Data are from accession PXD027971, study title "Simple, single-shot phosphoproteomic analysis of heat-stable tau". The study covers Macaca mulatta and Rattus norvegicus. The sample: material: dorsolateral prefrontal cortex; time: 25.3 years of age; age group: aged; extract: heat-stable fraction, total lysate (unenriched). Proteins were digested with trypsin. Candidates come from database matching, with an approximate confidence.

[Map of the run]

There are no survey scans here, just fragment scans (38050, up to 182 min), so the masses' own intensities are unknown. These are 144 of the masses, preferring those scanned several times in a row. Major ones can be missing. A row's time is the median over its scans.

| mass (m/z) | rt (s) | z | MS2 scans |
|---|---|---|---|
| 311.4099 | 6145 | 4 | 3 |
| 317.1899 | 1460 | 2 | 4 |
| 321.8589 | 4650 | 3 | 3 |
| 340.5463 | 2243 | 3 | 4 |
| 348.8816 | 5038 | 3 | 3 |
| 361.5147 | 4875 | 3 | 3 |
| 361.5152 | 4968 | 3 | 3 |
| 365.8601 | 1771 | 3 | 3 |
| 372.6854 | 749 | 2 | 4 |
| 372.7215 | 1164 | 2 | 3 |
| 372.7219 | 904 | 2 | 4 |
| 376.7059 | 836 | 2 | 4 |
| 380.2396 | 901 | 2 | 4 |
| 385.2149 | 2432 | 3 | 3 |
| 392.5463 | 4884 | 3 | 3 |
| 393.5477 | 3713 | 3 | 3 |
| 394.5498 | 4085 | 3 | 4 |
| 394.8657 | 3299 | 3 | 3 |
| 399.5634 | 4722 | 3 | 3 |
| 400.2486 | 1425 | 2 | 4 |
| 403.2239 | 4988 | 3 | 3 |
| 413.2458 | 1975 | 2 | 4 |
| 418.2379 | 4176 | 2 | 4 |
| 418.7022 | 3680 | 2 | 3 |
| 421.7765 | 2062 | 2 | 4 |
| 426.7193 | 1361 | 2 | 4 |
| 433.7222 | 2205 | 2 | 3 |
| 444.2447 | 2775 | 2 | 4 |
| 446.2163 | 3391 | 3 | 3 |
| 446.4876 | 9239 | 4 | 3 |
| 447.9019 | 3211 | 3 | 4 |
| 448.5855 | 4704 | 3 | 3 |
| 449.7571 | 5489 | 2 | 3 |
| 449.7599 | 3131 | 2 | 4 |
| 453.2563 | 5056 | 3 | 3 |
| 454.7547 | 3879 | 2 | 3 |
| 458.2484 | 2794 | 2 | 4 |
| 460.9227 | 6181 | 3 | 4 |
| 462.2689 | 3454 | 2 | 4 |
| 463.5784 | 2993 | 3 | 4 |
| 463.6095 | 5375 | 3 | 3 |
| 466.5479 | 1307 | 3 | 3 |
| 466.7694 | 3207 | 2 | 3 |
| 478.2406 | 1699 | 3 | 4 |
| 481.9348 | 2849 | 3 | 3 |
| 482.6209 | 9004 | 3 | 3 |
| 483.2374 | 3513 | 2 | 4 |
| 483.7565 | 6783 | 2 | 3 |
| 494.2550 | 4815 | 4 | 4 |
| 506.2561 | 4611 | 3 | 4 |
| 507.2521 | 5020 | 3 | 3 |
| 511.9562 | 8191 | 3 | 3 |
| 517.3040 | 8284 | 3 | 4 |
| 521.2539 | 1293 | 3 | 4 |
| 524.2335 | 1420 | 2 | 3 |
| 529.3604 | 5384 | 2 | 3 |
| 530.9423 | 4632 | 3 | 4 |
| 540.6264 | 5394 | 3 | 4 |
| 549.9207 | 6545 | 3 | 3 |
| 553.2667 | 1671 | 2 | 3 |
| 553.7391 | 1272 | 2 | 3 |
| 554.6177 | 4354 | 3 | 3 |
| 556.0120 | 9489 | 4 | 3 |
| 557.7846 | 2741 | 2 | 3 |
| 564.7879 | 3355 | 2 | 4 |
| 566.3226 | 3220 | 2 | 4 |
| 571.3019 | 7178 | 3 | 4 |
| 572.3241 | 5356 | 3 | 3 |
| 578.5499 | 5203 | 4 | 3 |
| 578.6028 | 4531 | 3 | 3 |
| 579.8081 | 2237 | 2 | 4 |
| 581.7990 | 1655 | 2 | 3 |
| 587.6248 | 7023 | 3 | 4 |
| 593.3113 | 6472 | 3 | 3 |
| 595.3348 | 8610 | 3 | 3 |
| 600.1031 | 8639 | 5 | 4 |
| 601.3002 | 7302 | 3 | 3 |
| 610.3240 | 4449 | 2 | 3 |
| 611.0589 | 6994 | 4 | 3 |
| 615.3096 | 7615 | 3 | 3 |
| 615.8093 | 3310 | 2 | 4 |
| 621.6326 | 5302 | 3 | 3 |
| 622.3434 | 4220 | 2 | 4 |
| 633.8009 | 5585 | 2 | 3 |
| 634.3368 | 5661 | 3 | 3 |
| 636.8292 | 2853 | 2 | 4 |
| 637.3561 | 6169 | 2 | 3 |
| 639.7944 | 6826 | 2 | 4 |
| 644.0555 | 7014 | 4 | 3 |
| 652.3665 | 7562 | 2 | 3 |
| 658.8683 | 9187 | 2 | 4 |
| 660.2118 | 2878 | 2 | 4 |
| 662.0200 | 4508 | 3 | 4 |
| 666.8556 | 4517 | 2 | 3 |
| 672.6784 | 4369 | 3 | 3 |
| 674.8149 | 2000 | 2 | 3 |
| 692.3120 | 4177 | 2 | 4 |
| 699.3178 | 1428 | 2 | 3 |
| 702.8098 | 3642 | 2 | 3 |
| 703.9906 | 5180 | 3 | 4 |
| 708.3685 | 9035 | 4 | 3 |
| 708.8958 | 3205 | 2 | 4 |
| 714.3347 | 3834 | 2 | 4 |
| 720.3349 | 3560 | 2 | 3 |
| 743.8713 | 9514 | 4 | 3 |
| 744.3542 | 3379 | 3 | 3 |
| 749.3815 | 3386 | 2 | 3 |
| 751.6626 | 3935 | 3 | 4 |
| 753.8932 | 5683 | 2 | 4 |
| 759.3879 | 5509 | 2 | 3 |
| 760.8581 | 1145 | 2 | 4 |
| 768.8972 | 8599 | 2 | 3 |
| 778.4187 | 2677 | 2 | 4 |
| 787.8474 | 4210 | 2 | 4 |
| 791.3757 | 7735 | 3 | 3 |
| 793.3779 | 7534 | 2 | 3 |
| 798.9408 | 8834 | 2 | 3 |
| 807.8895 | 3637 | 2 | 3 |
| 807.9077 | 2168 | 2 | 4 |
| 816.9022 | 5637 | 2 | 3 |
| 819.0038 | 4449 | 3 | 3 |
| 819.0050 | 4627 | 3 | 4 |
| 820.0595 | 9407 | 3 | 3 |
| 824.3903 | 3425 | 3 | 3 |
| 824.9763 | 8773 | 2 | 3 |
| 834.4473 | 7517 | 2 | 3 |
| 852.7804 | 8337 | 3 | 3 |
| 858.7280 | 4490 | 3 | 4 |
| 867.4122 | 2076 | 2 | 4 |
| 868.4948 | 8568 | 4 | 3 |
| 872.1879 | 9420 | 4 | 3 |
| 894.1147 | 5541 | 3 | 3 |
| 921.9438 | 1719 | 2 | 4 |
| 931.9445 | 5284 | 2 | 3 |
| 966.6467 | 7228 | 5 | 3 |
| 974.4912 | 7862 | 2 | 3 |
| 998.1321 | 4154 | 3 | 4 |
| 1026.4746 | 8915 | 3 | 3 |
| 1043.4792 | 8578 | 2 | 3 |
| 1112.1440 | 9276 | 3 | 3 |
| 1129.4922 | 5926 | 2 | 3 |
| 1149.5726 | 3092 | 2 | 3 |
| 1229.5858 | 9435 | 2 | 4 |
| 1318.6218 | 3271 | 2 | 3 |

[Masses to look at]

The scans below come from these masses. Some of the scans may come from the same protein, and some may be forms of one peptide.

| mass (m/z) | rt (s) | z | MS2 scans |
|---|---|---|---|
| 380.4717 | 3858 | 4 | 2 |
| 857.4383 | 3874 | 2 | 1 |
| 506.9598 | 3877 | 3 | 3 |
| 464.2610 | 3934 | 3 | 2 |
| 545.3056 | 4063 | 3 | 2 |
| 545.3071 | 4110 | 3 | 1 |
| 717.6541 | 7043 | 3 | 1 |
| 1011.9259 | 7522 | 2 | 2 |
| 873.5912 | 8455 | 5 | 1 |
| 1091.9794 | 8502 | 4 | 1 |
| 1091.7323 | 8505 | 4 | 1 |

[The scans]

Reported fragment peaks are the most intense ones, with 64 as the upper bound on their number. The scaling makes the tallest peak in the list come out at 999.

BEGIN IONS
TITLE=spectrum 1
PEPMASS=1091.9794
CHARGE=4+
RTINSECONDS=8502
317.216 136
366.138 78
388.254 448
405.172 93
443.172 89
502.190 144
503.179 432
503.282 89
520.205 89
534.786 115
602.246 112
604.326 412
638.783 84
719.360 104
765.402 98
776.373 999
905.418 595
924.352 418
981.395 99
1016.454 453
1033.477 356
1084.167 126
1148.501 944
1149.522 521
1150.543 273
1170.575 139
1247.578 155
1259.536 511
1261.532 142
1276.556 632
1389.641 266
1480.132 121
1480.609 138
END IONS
Assigned peaks: 317.216 = y3 | 388.254 = y4 | 503.282 = y5 | 604.326 = y6 | 719.360 = y7 | 776.373 = y8 | 905.418 = y9 | 1033.477 = y10 | 1148.501 = y11 | 1276.556 = y12 | 638.783 = y12^2+ | 1389.641 = y13 | 405.172 = b3 | 520.205 = b4 | 1261.532 = b22^2+ | 1016.454 = y10-NH3 | 1259.536 = y12-NH3 | 502.190 = b4-H2O | 503.179 = b4-NH3 | 602.246 = b5-NH3
Rank 1: QEFDVMEDHAGTYGLGDRKDQEGYTMLQDQEGDTDAGLK via the M+2 peak
How sure: strong, 85%
Other candidates: another sequence or form - very weak, 15%
From: Microtubule-associated protein tau (MAPT, P57786)

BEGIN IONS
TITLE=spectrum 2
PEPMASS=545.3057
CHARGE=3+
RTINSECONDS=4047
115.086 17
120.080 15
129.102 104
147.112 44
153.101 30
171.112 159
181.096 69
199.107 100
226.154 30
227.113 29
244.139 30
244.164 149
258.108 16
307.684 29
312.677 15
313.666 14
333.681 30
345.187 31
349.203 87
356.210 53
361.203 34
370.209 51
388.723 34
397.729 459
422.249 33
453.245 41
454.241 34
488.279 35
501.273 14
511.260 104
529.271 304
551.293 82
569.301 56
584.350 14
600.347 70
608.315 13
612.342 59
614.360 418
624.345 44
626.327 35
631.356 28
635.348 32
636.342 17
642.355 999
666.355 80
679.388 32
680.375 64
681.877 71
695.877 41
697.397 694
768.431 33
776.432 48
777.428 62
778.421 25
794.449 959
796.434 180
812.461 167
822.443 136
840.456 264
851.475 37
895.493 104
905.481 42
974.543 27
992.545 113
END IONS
Assigned peaks: 147.112 = y1 | 244.164 = y2 | 600.347 = y5 | 697.397 = y6 | 349.203 = y6^2+ | 794.449 = y7 | 397.729 = y7^2+ | 895.493 = y8 | 992.545 = y9 | 244.139 = b2 | 345.187 = b3 | 529.271 = b5 | 642.355 = b6 | 370.209 = b7^2+ | 840.456 = b8 | 631.356 = b12^2+ | 695.877 = b13^2+ | 129.102 = y1-H2O | 226.154 = y2-H2O | 679.388 = y6-H2O | 680.375 = y6-NH3 | 776.432 = y7-H2O | 777.428 = y7-NH3 | 388.723 = y7-H2O^2+ | 974.543 = y9-H2O | 227.113 = b2-NH3 | 511.260 = b5-H2O | 624.345 = b6-H2O | 312.677 = b6-H2O^2+ | 361.203 = b7-H2O^2+ | 822.443 = b8-H2O | 501.273 = a5 | 614.360 = a6 | 812.461 = a8 | 171.112 = int TP-CO | 181.096 = int TP-H2O | 199.107 = int TP | 422.249 = int PPAR | 454.241 = int PARE | 551.293 = int PPARE
Rank 1: SRTPSLPTPPAREPK
How sure: very strong, 99%
From: Microtubule-associated protein tau (MAPT, P57786)

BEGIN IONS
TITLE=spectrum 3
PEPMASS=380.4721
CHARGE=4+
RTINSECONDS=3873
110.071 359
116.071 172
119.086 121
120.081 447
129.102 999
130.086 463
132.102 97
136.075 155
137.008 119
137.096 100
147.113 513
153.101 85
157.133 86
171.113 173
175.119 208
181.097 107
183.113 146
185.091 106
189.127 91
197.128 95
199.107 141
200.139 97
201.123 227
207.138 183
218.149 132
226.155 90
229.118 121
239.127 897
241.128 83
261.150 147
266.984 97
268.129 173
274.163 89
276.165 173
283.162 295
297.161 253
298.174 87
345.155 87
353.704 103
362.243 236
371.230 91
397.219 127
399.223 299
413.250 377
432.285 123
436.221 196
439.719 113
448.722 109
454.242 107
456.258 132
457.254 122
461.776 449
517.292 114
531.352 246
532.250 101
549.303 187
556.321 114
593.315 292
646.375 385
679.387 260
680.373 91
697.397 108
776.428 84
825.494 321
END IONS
Assigned peaks: 147.113 = y1 | 825.494 = y7 | 413.250 = y7^2+ | 461.776 = y8^2+ | 199.107 = b2 | 399.223 = b4 | 129.102 = y1-H2O | 130.086 = y1-NH3 | 181.097 = b2-H2O | 268.129 = b3-H2O | 171.113 = a2 | 371.230 = a4 | 298.174 = int PSL | 454.242 = int PARE | 679.387 = int PAREPK
Rank 1: TPSLPTPPAREPKK
How sure: strong, 90%
From: Microtubule-associated protein tau (MAPT, P57786)

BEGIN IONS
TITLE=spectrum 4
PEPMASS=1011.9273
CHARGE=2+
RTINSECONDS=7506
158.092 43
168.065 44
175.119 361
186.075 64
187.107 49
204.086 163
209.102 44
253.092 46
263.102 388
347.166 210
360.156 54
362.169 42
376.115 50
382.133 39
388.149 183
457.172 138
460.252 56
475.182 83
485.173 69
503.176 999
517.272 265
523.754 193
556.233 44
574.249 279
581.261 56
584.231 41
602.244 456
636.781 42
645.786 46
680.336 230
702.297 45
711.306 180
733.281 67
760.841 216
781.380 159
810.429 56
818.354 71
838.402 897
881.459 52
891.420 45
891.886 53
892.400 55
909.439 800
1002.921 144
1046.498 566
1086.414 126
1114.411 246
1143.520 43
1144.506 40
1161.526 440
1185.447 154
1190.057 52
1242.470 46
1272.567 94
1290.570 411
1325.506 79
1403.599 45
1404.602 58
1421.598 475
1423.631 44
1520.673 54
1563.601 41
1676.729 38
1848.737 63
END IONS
Assigned peaks: 175.119 = y1 | 347.166 = y3 | 460.252 = y4 | 517.272 = y5 | 680.336 = y6 | 781.380 = y7 | 838.402 = y8 | 909.439 = y9 | 1046.498 = y10 | 523.754 = y10^2+ | 1161.526 = y11 | 581.261 = y11^2+ | 1290.570 = y12 | 645.786 = y12^2+ | 1421.598 = y13 | 711.306 = y13^2+ | 1520.673 = y14 | 760.841 = y14^2+ | 818.354 = y15^2+ | 891.886 = y16^2+ | 388.149 = b3 | 503.176 = b4 | 602.244 = b5 | 733.281 = b6 | 1114.411 = b9 | 1185.447 = b10 | 1242.470 = b11 | 1563.601 = b14 | 1848.737 = b17 | 158.092 = y1-NH3 | 1143.520 = y11-H2O | 1144.506 = y11-NH3 | 1272.567 = y12-H2O | 636.781 = y12-H2O^2+ | 1403.599 = y13-H2O | 702.297 = y13-H2O^2+ | 584.231 = b5-H2O | 1325.506 = b12-H2O | 360.156 = a3 | 475.182 = a4 | 574.249 = a5 | 1086.414 = a9 | 1002.921 = parent-H2O^2+ | 209.102 = int HA | 253.092 = int DH | 263.102 = int FD | 362.169 = int FDV | 376.115 = int MED | 382.133 = int EDH | 1404.602 = y13-H2O isotope
Rank 1: (-17.03)-QEFDVMEDHAGTYGLGDR
How sure: very strong, 99%
From: Microtubule-associated protein tau (MAPT, P57786)

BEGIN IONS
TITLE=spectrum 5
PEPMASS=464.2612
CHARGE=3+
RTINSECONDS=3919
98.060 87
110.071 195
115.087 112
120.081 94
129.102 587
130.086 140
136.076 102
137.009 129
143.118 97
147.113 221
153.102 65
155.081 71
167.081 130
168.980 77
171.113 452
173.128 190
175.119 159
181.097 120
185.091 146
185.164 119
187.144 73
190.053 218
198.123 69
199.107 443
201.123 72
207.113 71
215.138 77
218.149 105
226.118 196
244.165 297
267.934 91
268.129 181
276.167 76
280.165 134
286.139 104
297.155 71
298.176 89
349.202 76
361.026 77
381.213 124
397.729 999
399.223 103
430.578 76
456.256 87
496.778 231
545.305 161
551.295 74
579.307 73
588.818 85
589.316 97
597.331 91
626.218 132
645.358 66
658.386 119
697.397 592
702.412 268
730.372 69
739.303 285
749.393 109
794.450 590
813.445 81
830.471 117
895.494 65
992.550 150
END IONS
Compared with scan 3, this peptide measures about 128.10 Da lighter. Shared peaks include that scan's b2, b4 and y1. Moved by the same mass, divided by the ion's charge: that scan's y7 to 697.397 (y6 here), y7^2+ to 349.202 (y6^2+ here), y8^2+ to 397.729 (y7^2+ here).
Assigned peaks: 147.113 = y1 | 244.165 = y2 | 697.397 = y6 | 349.202 = y6^2+ | 794.450 = y7 | 397.729 = y7^2+ | 895.494 = y8 | 992.550 = y9 | 496.778 = y9^2+ | 645.358 = y12^2+ | 430.578 = y12^3+ | 199.107 = b2 | 286.139 = b3 | 399.223 = b4 | 129.102 = y1-H2O | 130.086 = y1-NH3 | 181.097 = b2-H2O | 268.129 = b3-H2O | 381.213 = b4-H2O | 579.307 = b6-H2O | 171.113 = a2 | 167.081 = int PS-H2O | 173.128 = int SL-CO | 185.091 = int PS | 201.123 = int SL | 280.165 = int PSL-H2O | 298.176 = int PSL | 551.295 = int PPARE
Rank 1: TPSLPTPPAREPK
How sure: very strong, 99%
From: Microtubule-associated protein tau (MAPT, P57786)

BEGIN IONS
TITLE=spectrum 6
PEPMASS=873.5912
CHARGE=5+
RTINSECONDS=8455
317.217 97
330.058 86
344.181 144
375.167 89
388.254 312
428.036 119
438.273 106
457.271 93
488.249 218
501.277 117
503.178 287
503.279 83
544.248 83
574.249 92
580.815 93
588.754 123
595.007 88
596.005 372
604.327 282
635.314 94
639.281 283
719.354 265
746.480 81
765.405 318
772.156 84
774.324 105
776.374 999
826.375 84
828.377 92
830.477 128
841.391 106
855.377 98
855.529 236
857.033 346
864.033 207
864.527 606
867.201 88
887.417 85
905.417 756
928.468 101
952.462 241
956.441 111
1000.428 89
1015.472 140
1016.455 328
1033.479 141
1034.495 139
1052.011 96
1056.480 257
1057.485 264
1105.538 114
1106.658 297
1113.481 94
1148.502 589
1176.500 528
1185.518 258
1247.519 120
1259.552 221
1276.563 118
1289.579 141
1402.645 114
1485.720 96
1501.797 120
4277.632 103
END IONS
Assigned peaks: 317.217 = y3 | 388.254 = y4 | 503.279 = y5 | 604.327 = y6 | 719.354 = y7 | 776.374 = y8 | 905.417 = y9 | 1033.479 = y10 | 1148.502 = y11 | 1276.563 = y12 | 1015.472 = y10-H2O | 1016.455 = y10-NH3 | 503.178 = b4-NH3
Rank 1: QEFDVMEDHAGTYGLGDRKDQEGYTMLQDQEGDTDAGLK via the M+1 peak
How sure: moderate, 75%
Other candidates: Q(+0.98)EFDVMEDHAGTYGLGDRKDQEGYTMLQDQEGDTDAGLK - very weak, 15%
The 1 Da shift has two readings: isotope or deamidation.
From: Microtubule-associated protein tau (MAPT, P57786)

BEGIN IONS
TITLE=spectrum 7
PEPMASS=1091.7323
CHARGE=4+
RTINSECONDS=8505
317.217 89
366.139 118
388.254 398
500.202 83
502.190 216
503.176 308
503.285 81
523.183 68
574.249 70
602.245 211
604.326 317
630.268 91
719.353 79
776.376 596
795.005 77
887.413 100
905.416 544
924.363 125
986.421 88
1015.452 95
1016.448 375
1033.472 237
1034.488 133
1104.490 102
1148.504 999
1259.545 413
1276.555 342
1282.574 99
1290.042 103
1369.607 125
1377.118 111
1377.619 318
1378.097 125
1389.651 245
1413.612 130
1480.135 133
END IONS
Assigned peaks: 317.217 = y3 | 388.254 = y4 | 503.285 = y5 | 604.326 = y6 | 719.353 = y7 | 776.376 = y8 | 905.416 = y9 | 1033.472 = y10 | 1148.504 = y11 | 1276.555 = y12 | 1389.651 = y13 | 1290.042 = b23^2+ | 887.413 = y9-H2O | 1015.452 = y10-H2O | 1016.448 = y10-NH3 | 1259.545 = y12-NH3 | 630.268 = y12-NH3^2+ | 502.190 = b4-H2O | 503.176 = b4-NH3 | 602.245 = b5-NH3 | 924.363 = b17-H2O^2+ | 1413.612 = b25-NH3^2+
Rank 1: QEFDVMEDHAGTYGLGDRKDQEGYTMLQDQEGDTDAGLK via the M+1 peak
How sure: strong, 85%
Other candidates: another sequence or form - very weak, 15%
From: Microtubule-associated protein tau (MAPT, P57786)

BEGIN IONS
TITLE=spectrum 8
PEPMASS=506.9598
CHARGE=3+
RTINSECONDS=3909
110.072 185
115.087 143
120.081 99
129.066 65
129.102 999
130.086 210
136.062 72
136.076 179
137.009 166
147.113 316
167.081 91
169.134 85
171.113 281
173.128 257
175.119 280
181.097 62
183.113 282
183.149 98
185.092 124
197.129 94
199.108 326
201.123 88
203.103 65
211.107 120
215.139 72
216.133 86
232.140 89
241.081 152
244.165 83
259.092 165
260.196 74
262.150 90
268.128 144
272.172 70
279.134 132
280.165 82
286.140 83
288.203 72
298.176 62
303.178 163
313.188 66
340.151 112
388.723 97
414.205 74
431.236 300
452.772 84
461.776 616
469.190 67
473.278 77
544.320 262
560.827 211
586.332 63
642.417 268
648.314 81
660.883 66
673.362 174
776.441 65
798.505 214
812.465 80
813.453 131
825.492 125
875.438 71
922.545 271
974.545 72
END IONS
Same neutral mass as scan 3, in a different charge state. Shared peaks include scan 3's b2, y1, y7 and y8^2+.
Assigned peaks: 147.113 = y1 | 825.492 = y7 | 922.545 = y8 | 461.776 = y8^2+ | 560.827 = y10^2+ | 660.883 = y12^2+ | 473.278 = y13^3+ | 199.108 = b2 | 286.140 = b3 | 129.102 = y1-H2O | 130.086 = y1-NH3 | 452.772 = y8-H2O^2+ | 181.097 = b2-H2O | 268.128 = b3-H2O | 171.113 = a2 | 280.165 = int PSL-H2O | 298.176 = int PSL
Rank 1: TPSLPTPPAREPKK
How sure: strong, 90%
From: Microtubule-associated protein tau (MAPT, P57786)

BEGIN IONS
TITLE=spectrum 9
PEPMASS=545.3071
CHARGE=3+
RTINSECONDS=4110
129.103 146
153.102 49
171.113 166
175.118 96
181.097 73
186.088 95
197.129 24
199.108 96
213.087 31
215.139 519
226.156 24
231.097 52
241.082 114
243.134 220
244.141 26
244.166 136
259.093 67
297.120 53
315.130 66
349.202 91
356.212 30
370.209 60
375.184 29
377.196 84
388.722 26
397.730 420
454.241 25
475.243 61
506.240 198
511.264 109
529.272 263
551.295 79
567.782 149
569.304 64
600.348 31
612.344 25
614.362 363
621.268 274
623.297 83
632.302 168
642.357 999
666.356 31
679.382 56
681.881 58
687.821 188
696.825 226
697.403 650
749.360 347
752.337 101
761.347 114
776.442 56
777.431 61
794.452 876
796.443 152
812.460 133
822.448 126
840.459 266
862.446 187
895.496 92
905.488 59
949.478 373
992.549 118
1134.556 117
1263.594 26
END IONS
Same precursor as scan 2. Recurring here: that scan's y2, y5, y6, y6^2+, y7, y7^2+, y8 and y9.
Assigned peaks: 244.166 = y2 | 600.348 = y5 | 697.403 = y6 | 349.202 = y6^2+ | 794.452 = y7 | 397.730 = y7^2+ | 895.496 = y8 | 992.549 = y9 | 244.141 = b2 | 529.272 = b5 | 642.357 = b6 | 370.209 = b7^2+ | 840.459 = b8 | 129.103 = y1-H2O | 226.156 = y2-H2O | 679.382 = y6-H2O | 776.442 = y7-H2O | 777.431 = y7-NH3 | 388.722 = y7-H2O^2+ | 511.264 = b5-H2O | 822.448 = b8-H2O | 614.362 = a6 | 812.460 = a8 | 171.113 = int TP-CO | 181.097 = int TP-H2O | 199.108 = int TP | 454.241 = int PARE | 551.295 = int PPARE
Rank 1: SRTPSLPTPPAREPK
How sure: very strong, 99%
From: Microtubule-associated protein tau (MAPT, P57786)
Further peaks fit a co-eluting peptide: LEEEGQSLKDEMAR/3 at m/z 545.60, with 175.118 = y1 | 243.134 = b2 | 377.196 = y3 | 506.240 = y4 | 621.268 = y5 | 749.360 = y6 | 862.446 = y7 | 949.478 = y8 | 1134.556 = y10 | 1263.594 = y11

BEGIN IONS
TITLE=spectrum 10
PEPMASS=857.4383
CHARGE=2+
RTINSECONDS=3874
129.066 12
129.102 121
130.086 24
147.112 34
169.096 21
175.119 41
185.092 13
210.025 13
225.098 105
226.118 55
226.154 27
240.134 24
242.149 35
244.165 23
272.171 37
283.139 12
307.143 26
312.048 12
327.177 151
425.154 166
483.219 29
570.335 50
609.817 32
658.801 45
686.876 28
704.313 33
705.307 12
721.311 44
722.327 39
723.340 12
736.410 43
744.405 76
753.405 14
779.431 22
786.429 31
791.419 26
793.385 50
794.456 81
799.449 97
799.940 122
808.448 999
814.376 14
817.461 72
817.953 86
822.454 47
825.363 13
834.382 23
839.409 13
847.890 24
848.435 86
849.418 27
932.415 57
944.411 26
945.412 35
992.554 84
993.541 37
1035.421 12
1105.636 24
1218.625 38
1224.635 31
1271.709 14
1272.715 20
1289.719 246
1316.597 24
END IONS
Against scan 9, this peptide measures about 79.96 Da heavier. Recurring here: that scan's y2, y7 and y9. Moved by the same mass: that scan's b6 to 722.327.
Assigned peaks: 147.112 = y1 | 244.165 = y2 | 794.456 = y7 | 992.554 = y9 | 1105.636 = y10 | 1289.719 = y12 | 425.154 = b3 | 722.327 = b6 | 129.102 = y1-H2O | 130.086 = y1-NH3 | 226.154 = y2-H2O | 1271.709 = y12-H2O | 327.177 = b3-H3PO4 | 704.313 = b6-H2O | 822.454 = b8-H3PO4 | 686.876 = b13-H3PO4^2+ | 808.448 = parent-H3PO4^2+ | 848.435 = parent-H2O^2+ | 169.096 = int PA | 185.092 = int PS | 1272.715 = y12-H2O isotope
Rank 1: SRT(+79.97)PSLPTPPAREPK
How sure: moderate, 75%
Other candidates: S(+79.97)RTPSLPTPPAREPK - very weak, 15%
Positional isomers that this scan does not fully resolve.
From: Microtubule-associated protein tau (MAPT, P57786)

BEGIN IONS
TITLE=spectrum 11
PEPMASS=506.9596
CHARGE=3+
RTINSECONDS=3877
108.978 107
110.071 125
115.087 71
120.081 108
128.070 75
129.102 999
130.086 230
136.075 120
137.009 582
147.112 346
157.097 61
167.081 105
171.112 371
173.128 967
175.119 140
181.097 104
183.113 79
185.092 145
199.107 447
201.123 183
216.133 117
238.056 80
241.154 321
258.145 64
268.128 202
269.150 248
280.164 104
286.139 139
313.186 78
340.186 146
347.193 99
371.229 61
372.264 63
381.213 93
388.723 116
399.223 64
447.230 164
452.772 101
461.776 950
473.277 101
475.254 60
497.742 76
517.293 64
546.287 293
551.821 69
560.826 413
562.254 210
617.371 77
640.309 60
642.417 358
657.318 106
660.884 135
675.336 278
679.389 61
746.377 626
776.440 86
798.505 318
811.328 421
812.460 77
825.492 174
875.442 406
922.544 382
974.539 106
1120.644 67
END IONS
The same precursor as scan 8. Recurring here: scan 8's b3, y1, y7, y8, y8^2+, y10^2+, y12^2+ and y13^3+.
Assigned peaks: 147.112 = y1 | 372.264 = y3 | 825.492 = y7 | 922.544 = y8 | 461.776 = y8^2+ | 1120.644 = y10 | 560.826 = y10^2+ | 617.371 = y11^2+ | 660.884 = y12^2+ | 473.277 = y13^3+ | 199.107 = b2 | 286.139 = b3 | 399.223 = b4 | 129.102 = y1-H2O | 130.086 = y1-NH3 | 452.772 = y8-H2O^2+ | 551.821 = y10-H2O^2+ | 181.097 = b2-H2O | 268.128 = b3-H2O | 381.213 = b4-H2O | 171.112 = a2 | 258.145 = a3 | 371.229 = a4 | 679.389 = int PAREPK
Rank 1: TPSLPTPPAREPKK
How sure: very strong, 99%
From: Microtubule-associated protein tau (MAPT, P57786)

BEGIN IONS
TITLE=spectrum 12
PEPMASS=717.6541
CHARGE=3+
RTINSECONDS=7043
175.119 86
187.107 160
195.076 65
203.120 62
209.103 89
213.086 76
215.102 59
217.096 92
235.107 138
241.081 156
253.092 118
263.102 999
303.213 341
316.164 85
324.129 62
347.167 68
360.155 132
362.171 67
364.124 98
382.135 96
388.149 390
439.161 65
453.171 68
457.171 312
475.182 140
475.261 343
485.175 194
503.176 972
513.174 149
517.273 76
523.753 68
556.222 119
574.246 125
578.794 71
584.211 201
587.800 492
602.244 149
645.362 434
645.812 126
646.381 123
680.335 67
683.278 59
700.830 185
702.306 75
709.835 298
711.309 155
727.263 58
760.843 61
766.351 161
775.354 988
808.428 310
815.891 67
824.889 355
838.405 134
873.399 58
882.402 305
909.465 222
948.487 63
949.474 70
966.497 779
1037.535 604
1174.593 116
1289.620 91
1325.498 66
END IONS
Relative to scan 4, the neutral mass is about 128.10 Da heavier. Shared peaks include scan 4's b3, b4 and b5. Shifted by that mass: scan 4's y1 to 303.213 (y2 here), y3 to 475.261 (y4 here), y5 to 645.362 (y6 here), y6 to 808.428 (y7 here), y8 to 966.497 (y9 here).
Assigned peaks: 303.213 = y2 | 475.261 = y4 | 645.362 = y6 | 808.428 = y7 | 966.497 = y9 | 1037.535 = y10 | 1174.593 = y11 | 587.800 = y11^2+ | 1289.620 = y12 | 709.835 = y13^2+ | 775.354 = y14^2+ | 824.889 = y15^2+ | 882.402 = y16^2+ | 241.081 = b2 | 388.149 = b3 | 503.176 = b4 | 602.244 = b5 | 948.487 = y9-H2O | 949.474 = y9-NH3 | 578.794 = y11-H2O^2+ | 700.830 = y13-H2O^2+ | 766.351 = y14-H2O^2+ | 815.891 = y15-H2O^2+ | 873.399 = y16-H2O^2+ | 1325.498 = b12-H2O | 213.086 = a2 | 360.155 = a3 | 475.182 = a4 | 574.246 = a5 | 187.107 = int DV-CO | 209.103 = int HA | 215.102 = int DV | 235.107 = int FD-CO | 253.092 = int DH | 263.102 = int FD | 324.129 = int DHA | 362.171 = int FDV | 364.124 = int EDH-H2O | 382.135 = int EDH | 453.171 = int EDHA | 513.174 = int MEDH
Rank 1: (-17.03)-QEFDVMEDHAGTYGLGDRK
How sure: very strong, 99%
From: Microtubule-associated protein tau (MAPT, P57786)

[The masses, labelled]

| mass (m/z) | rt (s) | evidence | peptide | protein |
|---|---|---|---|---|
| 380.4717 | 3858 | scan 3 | TPSLPTPPAREPKK | MAPT |
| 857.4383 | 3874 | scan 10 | SRT(+79.97)PSLPTPPAREPK (site uncertain) | MAPT |
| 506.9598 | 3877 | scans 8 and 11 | TPSLPTPPAREPKK | MAPT |
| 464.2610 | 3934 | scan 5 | TPSLPTPPAREPK | MAPT |
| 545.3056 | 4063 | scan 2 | SRTPSLPTPPAREPK | MAPT |
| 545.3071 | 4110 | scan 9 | SRTPSLPTPPAREPK | MAPT |
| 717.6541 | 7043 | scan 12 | (-17.03)-QEFDVMEDHAGTYGLGDRK | MAPT |
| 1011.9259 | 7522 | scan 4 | (-17.03)-QEFDVMEDHAGTYGLGDR | MAPT |
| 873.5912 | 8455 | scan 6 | QEFDVMEDHAGTYGLGDRKDQEGYTMLQDQEGDTDAGLK via the M+1 peak (uncertain) | MAPT |
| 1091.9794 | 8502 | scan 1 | QEFDVMEDHAGTYGLGDRKDQEGYTMLQDQEGDTDAGLK via the M+2 peak | MAPT |
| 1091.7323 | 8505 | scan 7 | QEFDVMEDHAGTYGLGDRKDQEGYTMLQDQEGDTDAGLK via the M+1 peak | MAPT |

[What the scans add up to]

- Scans 1, 2, 3, 4, 5, 6, 7, 8, 9, 10, 11 and 12: 6 peptides of Microtubule-associated protein tau (MAPT, P57786). These scans cover residues 6-44 and 228-243 of its 459 residues.